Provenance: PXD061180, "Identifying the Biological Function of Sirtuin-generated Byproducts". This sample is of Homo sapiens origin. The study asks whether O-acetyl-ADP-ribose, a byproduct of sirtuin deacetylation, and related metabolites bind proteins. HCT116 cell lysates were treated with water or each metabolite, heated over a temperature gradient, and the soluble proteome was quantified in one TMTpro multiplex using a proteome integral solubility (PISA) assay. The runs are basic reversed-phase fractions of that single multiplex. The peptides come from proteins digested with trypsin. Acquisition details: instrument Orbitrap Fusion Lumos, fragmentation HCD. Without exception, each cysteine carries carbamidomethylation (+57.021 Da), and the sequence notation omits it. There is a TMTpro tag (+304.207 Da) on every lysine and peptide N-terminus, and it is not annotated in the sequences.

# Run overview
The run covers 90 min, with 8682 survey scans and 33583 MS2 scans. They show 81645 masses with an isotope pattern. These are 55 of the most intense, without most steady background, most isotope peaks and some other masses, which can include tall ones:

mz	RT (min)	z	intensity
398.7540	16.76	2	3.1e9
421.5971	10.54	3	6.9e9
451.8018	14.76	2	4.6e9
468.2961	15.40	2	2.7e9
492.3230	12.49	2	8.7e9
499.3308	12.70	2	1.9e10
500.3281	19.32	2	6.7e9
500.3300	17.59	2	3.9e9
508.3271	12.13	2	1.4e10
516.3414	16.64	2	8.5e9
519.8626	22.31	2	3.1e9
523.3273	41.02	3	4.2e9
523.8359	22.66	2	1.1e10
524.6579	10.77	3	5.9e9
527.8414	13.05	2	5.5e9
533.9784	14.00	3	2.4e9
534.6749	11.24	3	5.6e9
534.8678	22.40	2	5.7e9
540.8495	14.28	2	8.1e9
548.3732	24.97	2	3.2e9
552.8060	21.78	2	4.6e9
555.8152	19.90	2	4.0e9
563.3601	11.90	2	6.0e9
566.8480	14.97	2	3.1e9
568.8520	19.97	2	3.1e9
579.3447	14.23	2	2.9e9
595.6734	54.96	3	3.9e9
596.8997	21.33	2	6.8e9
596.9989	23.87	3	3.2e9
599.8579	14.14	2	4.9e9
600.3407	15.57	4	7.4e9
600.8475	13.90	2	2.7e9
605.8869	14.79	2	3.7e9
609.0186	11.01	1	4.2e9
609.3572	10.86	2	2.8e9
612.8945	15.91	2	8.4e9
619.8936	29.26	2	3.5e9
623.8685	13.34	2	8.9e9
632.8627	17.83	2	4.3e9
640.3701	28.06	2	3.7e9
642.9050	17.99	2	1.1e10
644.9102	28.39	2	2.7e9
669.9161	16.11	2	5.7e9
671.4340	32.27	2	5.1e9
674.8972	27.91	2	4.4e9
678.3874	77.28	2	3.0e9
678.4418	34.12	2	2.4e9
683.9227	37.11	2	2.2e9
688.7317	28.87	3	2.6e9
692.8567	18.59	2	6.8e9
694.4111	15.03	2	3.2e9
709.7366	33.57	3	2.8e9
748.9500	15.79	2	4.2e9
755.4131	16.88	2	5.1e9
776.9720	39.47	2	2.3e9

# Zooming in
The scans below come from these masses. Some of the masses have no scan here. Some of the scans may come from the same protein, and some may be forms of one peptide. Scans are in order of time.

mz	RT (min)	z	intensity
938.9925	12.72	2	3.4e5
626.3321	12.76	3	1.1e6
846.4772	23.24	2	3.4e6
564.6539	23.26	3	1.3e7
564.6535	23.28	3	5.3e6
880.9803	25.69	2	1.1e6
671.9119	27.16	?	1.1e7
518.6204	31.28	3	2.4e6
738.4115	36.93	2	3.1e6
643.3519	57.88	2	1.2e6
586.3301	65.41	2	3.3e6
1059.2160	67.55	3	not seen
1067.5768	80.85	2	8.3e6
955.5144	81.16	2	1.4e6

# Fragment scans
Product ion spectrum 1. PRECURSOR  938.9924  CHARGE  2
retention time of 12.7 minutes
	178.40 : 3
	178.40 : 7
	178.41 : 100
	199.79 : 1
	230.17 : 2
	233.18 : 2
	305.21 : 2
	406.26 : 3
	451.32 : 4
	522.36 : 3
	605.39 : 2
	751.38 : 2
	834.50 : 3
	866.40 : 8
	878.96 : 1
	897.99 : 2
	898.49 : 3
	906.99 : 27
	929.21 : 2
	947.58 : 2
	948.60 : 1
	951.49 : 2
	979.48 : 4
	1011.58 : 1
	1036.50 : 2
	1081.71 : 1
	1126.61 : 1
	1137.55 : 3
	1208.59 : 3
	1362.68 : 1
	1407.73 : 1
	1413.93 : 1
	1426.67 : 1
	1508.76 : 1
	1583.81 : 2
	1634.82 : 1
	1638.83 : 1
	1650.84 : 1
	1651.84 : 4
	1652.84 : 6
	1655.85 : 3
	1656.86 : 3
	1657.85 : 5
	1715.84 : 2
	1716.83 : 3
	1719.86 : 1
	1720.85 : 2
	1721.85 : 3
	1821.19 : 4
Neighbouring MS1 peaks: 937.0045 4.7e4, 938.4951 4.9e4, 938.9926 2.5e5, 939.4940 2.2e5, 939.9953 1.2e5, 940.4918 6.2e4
Peak identities: 451.32: y1, 522.36: y2, 898.49: y6, 1011.58: y7, 1126.61: y8, 406.26: b1, 751.38: b5, 866.40: b6, 979.48: b7, 1036.50: b8, 1137.55: b9, 1208.59: b10, 1426.67: b12, 605.39: y3-CH4SO, 834.50: y6-CH4SO, 947.58: y7-CH4SO, 1407.73: y12-CH4SO, 951.49: a7, 906.99: precursor-CH4SO^2, 305.21: whole tag
Sequence: TCGGADIGTAM(ox)AK (firm)
Protein: Alpha-aminoadipic semialdehyde dehydrogenase (ALDH7A1, P49419)

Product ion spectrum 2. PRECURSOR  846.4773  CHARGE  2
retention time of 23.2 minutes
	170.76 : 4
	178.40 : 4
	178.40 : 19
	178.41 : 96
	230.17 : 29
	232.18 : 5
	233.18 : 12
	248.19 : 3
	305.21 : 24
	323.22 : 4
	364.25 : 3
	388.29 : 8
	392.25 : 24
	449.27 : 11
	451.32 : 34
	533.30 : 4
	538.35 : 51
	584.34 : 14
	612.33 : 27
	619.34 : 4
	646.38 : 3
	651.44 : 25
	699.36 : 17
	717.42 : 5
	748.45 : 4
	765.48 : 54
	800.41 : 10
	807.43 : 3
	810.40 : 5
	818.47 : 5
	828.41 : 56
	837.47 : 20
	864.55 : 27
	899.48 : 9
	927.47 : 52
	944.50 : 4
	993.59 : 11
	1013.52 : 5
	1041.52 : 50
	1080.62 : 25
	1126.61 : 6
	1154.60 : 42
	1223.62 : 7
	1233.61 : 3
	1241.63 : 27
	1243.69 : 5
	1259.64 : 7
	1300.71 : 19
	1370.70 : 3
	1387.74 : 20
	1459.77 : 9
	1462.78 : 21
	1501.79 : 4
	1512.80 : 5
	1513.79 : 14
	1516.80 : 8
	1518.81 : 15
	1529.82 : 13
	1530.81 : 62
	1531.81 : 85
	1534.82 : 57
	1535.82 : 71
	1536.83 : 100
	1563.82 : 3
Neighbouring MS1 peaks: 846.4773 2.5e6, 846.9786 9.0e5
Peak identities: 451.32: y1, 538.35: y2, 651.44: y3, 765.48: y4, 864.55: y5, 993.59: y6, 1080.62: y7, 1243.69: y8, 1300.71: y9, 392.25: b1, 449.27: b2, 612.33: b3, 699.36: b4, 828.41: b5, 927.47: b6, 1041.52: b7, 1154.60: b8, 1241.63: b9, 748.45: y4-NH3, 810.40: b5-H2O, 1223.62: b9-H2O, 364.25: a1, 584.34: a3, 800.41: a5, 899.48: a6, 1013.52: a7, 1126.61: a8, 837.47: precursor-H2O^2, 305.21: whole tag
Sequence: SGYSEVNLSK (firm)
Protein: DNA polymerase alpha catalytic subunit (POLA1, P09884)

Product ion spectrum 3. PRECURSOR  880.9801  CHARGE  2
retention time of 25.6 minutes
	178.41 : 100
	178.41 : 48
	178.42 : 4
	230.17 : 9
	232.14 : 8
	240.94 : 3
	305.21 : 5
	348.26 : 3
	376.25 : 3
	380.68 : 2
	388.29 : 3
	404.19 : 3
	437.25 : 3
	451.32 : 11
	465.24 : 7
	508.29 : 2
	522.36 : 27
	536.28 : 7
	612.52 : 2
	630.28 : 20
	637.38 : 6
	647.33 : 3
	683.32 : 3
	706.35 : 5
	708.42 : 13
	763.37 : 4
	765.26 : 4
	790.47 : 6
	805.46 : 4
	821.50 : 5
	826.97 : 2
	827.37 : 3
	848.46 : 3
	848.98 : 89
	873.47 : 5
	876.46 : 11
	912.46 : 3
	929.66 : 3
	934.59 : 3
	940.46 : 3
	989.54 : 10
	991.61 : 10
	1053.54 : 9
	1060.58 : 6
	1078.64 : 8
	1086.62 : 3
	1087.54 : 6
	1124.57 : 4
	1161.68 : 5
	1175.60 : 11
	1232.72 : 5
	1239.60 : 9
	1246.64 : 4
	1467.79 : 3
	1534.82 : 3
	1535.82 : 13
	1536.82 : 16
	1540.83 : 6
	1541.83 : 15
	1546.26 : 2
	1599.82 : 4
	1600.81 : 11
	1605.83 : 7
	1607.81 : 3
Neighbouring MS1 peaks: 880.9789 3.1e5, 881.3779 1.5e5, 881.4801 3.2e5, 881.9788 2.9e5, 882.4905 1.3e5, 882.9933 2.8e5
Peak identities: 451.32: y1, 522.36: y2, 637.38: y3, 708.42: y4, 821.50: y5, 934.59: y6, 991.61: y7, 1078.64: y8, 465.24: b1, 536.28: b2, 683.32: b3, 827.37: b5, 940.46: b6, 1053.54: b7, 1124.57: b8, 1239.60: b9, 1161.68: y9-CH4SO, 1232.72: y10-CH4SO, 706.35: b4-CH4SO, 763.37: b5-CH4SO, 876.46: b6-CH4SO, 989.54: b7-CH4SO, 1060.58: b8-CH4SO, 1175.60: b9-CH4SO, 1246.64: b10-CH4SO, 437.25: a1, 508.29: a2, 912.46: a6, 848.98: precursor-CH4SO^2, 305.21: whole tag
Sequence: CAM(ox)SGLIADAK (firm)
Protein: Proteasome subunit alpha type-5 (PSMA5, P28066)

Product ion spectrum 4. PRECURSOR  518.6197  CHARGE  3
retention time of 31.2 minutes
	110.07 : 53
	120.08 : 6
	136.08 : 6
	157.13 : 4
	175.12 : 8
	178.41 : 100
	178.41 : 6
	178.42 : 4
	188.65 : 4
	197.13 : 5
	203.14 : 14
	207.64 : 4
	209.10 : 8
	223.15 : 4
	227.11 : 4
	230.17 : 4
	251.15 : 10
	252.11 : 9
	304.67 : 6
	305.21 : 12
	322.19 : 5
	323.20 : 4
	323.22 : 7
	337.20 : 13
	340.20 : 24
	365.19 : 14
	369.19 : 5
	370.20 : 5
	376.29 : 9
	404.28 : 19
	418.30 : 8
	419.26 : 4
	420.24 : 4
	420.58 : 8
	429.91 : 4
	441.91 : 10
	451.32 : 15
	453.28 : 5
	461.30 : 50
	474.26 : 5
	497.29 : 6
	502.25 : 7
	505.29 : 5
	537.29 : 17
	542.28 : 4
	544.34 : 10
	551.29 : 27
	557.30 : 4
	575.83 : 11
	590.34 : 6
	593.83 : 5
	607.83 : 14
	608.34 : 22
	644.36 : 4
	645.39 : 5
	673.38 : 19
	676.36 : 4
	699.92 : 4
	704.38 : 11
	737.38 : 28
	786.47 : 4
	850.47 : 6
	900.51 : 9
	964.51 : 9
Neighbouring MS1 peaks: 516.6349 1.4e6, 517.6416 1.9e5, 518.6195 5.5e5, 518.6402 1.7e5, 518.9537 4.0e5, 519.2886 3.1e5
Peak identities: 203.14: y2, 340.20: y3, 453.28: y4, 590.34: y5, 704.38: y6, 404.28: b1, 461.30: b2, 608.34: b3, 737.38: b4, 850.47: b5, 964.51: b6, 551.29: b7^2, 607.83: b8^2, 676.36: b9^2, 322.19: y3-H2O, 544.34: b3-CH4SO, 673.38: b4-CH4SO, 786.47: b5-CH4SO, 900.51: b6-CH4SO, 542.28: b7-H2O^2, 376.29: a1, 497.29: precursor-CH4SO^3, 209.10: int(HA), 223.15: int(HL-CO), 251.15: int(HL), 252.11: int(NH), 365.19: int(INH), 502.25: int(NHLH), 110.07: imm H, 305.21: whole tag
Sequence: VGM(ox)EINHLHAL (firm)
Protein: SEC23-interacting protein (SEC23IP, Q9Y6Y8)

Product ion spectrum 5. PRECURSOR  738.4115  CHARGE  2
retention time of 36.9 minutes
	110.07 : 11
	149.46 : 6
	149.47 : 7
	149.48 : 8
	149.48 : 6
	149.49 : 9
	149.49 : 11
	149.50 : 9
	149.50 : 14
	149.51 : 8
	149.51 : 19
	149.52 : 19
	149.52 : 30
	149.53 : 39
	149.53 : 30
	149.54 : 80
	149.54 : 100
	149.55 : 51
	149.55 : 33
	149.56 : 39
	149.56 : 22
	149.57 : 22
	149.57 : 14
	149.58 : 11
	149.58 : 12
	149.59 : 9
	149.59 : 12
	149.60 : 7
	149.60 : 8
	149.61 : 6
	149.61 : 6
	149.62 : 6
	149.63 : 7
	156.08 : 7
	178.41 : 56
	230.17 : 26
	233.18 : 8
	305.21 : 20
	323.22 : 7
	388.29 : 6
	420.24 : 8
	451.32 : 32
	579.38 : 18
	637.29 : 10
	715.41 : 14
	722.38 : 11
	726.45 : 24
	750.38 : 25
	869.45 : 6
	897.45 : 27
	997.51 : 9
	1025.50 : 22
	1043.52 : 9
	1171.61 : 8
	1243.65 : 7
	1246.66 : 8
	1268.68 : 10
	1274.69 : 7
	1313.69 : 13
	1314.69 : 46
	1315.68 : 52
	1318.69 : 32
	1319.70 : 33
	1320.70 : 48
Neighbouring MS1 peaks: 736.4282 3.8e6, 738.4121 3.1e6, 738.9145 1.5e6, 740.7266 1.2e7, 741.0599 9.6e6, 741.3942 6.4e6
Peak identities: -
Sequence: unassigned

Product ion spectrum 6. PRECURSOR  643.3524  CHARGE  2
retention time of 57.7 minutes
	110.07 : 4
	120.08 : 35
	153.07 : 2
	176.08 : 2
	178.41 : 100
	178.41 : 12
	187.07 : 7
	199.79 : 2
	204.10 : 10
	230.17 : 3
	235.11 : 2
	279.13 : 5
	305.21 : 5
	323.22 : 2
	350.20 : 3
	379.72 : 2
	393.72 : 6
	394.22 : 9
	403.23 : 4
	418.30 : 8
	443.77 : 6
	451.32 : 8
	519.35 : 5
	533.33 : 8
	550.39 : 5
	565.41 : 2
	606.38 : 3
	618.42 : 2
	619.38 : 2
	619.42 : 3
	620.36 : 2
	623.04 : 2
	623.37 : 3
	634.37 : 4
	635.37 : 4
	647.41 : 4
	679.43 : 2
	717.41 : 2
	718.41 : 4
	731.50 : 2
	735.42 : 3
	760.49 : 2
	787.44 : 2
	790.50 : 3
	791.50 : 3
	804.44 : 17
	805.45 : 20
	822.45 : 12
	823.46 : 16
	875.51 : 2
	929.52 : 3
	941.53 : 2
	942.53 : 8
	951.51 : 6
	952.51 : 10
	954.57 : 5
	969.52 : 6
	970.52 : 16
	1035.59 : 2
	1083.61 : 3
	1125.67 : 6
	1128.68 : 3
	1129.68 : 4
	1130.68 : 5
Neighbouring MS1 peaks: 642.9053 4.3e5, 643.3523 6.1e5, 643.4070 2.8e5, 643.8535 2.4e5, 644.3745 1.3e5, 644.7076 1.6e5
Peak identities: 204.10: y2, 418.30: b1, 533.33: b2, 634.37: b3, 735.42: b4, 822.45: b5, 969.52: b6, 187.07: y2-NH3, 717.41: b4-H2O, 804.44: b5-H2O, 951.51: b6-H2O, 606.38: a3, 941.53: a6, 120.08: imm F, 305.21: whole tag
Sequence: IDTTSFLAN (firm)
Protein: Outer kinetochore KNL1 complex subunit KNL1 (KNL1, Q8NG31)

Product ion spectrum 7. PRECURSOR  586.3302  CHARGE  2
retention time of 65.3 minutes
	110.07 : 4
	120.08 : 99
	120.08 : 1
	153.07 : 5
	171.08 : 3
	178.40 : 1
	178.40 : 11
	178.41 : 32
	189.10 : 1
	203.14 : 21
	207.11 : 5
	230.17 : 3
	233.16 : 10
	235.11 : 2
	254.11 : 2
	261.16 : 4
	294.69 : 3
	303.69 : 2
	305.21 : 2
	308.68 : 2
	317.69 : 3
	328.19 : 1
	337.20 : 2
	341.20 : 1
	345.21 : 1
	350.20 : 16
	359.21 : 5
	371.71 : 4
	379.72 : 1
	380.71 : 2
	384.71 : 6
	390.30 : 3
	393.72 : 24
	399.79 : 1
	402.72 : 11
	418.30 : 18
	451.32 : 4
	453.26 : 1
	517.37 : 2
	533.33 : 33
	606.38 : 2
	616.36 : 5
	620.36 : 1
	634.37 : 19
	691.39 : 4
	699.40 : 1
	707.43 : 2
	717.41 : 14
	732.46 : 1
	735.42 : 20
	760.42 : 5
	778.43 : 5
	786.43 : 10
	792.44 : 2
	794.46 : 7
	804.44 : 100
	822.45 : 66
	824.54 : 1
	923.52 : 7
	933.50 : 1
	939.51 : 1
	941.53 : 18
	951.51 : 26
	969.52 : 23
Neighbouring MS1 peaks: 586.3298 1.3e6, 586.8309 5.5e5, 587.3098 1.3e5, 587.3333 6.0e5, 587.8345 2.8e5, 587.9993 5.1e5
Compared with scan 6, this peptide measures about 114.04 Da lighter. The peaks in common include scan 6's b1, b2, b3, b4, b5 and b6.
Peak identities: 203.14: y2, 350.20: y3, 418.30: b1, 533.33: b2, 634.37: b3, 735.42: b4, 822.45: b5, 969.52: b6, 616.36: b3-H2O, 717.41: b4-H2O, 804.44: b5-H2O, 951.51: b6-H2O, 390.30: a1, 606.38: a3, 707.43: a4, 794.46: a5, 941.53: a6, 207.11: int(SF-CO), 233.16: int(FL-CO), 235.11: int(SF), 261.16: int(FL), 120.08: imm F, 305.21: whole tag
Sequence: IDTTSFLA (firm)
Protein: Outer kinetochore KNL1 complex subunit KNL1 (KNL1, Q8NG31)

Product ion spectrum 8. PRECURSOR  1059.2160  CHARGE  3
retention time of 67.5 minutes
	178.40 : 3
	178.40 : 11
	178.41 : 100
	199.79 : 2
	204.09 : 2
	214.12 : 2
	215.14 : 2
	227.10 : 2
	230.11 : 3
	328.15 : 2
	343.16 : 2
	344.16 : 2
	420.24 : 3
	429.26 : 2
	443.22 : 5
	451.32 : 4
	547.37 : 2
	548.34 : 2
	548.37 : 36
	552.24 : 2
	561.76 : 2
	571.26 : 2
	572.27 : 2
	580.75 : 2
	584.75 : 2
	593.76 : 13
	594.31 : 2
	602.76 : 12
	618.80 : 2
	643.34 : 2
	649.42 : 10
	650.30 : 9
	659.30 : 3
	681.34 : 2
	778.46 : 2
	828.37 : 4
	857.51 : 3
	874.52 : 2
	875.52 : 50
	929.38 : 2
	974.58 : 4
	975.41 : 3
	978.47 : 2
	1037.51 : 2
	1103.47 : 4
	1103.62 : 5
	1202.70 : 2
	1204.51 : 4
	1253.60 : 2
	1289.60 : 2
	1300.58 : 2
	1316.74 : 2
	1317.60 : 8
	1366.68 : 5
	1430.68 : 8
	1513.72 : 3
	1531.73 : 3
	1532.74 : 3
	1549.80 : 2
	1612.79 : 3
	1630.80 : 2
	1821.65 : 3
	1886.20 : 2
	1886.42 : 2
Peak identities: 451.32: y1, 548.37: y2, 649.42: y3, 778.46: y4, 875.52: y5, 974.58: y6, 1103.62: y7, 1202.70: y8, 1316.74: y9, 420.24: b1, 594.31: b3, 681.34: b4, 828.37: b5, 975.41: b6, 1103.47: b7, 1204.51: b8, 1317.60: b9, 1430.68: b10, 1531.73: b11, 1630.80: b12, 857.51: y5-H2O, 429.26: y5-H2O^2, 1253.60: b9-CH4SO, 1300.58: b9-NH3, 1366.68: b10-CH4SO, 1513.72: b11-H2O, 1612.79: b12-H2O, 1289.60: a9, 214.12: int(NV), 215.14: int(TL), 227.10: int(PE), 230.11: int(QT), 328.15: int(PET), 343.16: int(NVE), 344.16: int(TQN), 443.22: int(VTQN), 1532.74: b11 M+1
Sequence: DSSSM(ox)M(ox)QTLLTVTQNVEVPETPK (firm)
Protein: Melanoma-associated antigen D2 (MAGED2, Q9UNF1)

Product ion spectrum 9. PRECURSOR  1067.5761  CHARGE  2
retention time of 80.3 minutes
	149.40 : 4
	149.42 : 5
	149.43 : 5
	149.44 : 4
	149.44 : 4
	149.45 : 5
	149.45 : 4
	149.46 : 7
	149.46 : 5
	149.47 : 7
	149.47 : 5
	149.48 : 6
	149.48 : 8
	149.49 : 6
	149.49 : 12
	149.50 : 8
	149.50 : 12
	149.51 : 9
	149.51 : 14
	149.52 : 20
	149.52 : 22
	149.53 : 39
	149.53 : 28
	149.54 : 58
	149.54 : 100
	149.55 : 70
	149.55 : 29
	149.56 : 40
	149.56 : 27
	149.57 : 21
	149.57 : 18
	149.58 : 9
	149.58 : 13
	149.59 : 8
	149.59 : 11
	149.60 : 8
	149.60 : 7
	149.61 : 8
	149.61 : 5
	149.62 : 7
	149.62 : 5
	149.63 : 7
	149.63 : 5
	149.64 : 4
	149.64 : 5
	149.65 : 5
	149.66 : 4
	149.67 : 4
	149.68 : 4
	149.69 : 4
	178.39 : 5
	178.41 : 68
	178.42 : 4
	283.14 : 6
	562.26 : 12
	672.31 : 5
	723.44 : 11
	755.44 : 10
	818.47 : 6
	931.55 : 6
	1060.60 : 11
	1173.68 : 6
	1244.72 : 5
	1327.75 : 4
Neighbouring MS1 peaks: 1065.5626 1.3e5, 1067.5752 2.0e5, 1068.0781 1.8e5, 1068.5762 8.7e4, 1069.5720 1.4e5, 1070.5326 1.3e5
Peak identities: 562.26: y5, 818.47: b5, 931.55: b6, 1060.60: b7, 1173.68: b8, 1244.72: b9, 1327.75: b10-H2O
Sequence: LNATNIELATVQPGQNF (fair)
Protein: Proteasome subunit alpha type-5 (PSMA5, P28066), if the peptide is right

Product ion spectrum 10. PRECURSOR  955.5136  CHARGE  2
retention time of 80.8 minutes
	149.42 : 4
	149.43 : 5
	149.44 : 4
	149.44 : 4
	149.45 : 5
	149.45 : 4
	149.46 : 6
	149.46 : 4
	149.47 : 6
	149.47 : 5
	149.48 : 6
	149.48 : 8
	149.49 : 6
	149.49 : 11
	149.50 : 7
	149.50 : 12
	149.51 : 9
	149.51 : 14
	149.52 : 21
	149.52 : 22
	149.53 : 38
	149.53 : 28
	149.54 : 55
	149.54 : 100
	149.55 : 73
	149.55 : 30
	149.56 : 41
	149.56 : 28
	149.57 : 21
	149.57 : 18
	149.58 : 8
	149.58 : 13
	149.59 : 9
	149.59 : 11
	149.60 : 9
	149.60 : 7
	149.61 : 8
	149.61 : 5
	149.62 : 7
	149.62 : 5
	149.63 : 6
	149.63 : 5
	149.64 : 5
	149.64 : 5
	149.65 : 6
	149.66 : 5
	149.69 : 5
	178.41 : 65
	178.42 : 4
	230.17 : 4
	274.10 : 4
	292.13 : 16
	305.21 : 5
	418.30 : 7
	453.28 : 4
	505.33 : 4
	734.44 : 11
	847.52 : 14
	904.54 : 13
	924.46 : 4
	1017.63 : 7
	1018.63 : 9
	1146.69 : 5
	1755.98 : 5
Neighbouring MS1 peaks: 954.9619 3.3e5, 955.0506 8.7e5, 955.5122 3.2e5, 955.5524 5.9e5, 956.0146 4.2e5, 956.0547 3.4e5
Peak identities: 292.13: y2, 418.30: b1, 734.44: b5, 847.52: b6, 904.54: b7, 1017.63: b8, 305.21: whole tag, 1018.63: b8 M+1
Sequence: LGSTAIGIQTSEGVCL (fair)
Protein: Proteasome subunit alpha type-5 (PSMA5, P28066), if the peptide is right

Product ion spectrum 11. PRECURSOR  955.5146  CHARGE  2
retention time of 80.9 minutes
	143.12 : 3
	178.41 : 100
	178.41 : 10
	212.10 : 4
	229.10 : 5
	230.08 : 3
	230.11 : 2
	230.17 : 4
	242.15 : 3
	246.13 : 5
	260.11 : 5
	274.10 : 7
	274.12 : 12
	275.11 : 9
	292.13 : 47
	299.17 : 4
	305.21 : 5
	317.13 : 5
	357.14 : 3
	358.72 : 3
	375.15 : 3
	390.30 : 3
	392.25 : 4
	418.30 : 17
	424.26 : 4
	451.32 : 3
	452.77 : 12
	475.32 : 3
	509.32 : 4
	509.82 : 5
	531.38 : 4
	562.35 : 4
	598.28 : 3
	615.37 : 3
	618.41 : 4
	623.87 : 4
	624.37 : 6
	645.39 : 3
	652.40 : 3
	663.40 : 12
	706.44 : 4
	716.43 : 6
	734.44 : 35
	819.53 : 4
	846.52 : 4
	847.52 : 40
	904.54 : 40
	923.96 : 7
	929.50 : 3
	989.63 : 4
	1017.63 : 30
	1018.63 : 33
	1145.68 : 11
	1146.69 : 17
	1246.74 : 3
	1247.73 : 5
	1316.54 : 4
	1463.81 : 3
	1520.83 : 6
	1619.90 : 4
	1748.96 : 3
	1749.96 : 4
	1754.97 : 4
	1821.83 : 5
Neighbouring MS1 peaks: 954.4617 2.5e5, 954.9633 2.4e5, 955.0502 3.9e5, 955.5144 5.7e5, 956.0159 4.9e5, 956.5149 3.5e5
Peak identities: 292.13: y2, 418.30: b1, 475.32: b2, 562.35: b3, 663.40: b4, 734.44: b5, 847.52: b6, 904.54: b7, 1017.63: b8, 1145.68: b9, 1246.74: b10, 274.12: y2-H2O, 645.39: b4-H2O, 716.43: b5-H2O, 390.30: a1, 706.44: a5, 819.53: a6, 989.63: a8, 212.10: int(QT-H2O), 230.11: int(QT), 242.15: int(IQ), 260.11: int(VC), 274.10: int(SEG), 299.17: int(GIQ), 317.13: int(GVC), 375.15: int(TSEG), 305.21: whole tag, 1018.63: b8 M+1, 1247.73: b10 M+1
Sequence: LGSTAIGIQTSEGVCL (firm)
Protein: Proteasome subunit alpha type-5 (PSMA5, P28066)

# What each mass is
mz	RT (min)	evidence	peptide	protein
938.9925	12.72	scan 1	TCGGADIGTAM(ox)AK	ALDH7A1
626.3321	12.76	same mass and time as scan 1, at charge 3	TCGGADIGTAM(ox)AK	ALDH7A1
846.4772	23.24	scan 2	SGYSEVNLSK	POLA1
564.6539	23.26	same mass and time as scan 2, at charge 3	SGYSEVNLSK	POLA1
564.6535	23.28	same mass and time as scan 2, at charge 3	SGYSEVNLSK	POLA1
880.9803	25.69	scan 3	CAM(ox)SGLIADAK	PSMA5
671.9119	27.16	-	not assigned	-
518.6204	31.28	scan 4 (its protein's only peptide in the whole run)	VGM(ox)EINHLHAL	SEC23IP (rests on one peptide)
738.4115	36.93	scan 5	not assigned	-
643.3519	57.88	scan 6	IDTTSFLAN	KNL1
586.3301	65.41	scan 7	IDTTSFLA	KNL1
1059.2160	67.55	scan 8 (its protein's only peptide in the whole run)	DSSSM(ox)M(ox)QTLLTVTQNVEVPETPK	MAGED2 (rests on one peptide)
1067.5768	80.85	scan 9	LNATNIELATVQPGQNF (uncertain)	PSMA5, if the peptide is right
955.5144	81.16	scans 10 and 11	LGSTAIGIQTSEGVCL	PSMA5

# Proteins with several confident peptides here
- Scans 3 and 11: 2 peptides of Proteasome subunit alpha type-5 (PSMA5, P28066). These scans cover residues 33-48 and 76-86 of its 241 residues. Scans 9 and 10 may belong here too.
- Scans 6 and 7: 2 peptides of Outer kinetochore KNL1 complex subunit KNL1 (KNL1, Q8NG31). These scans cover residues 203-211 of its 2342 residues.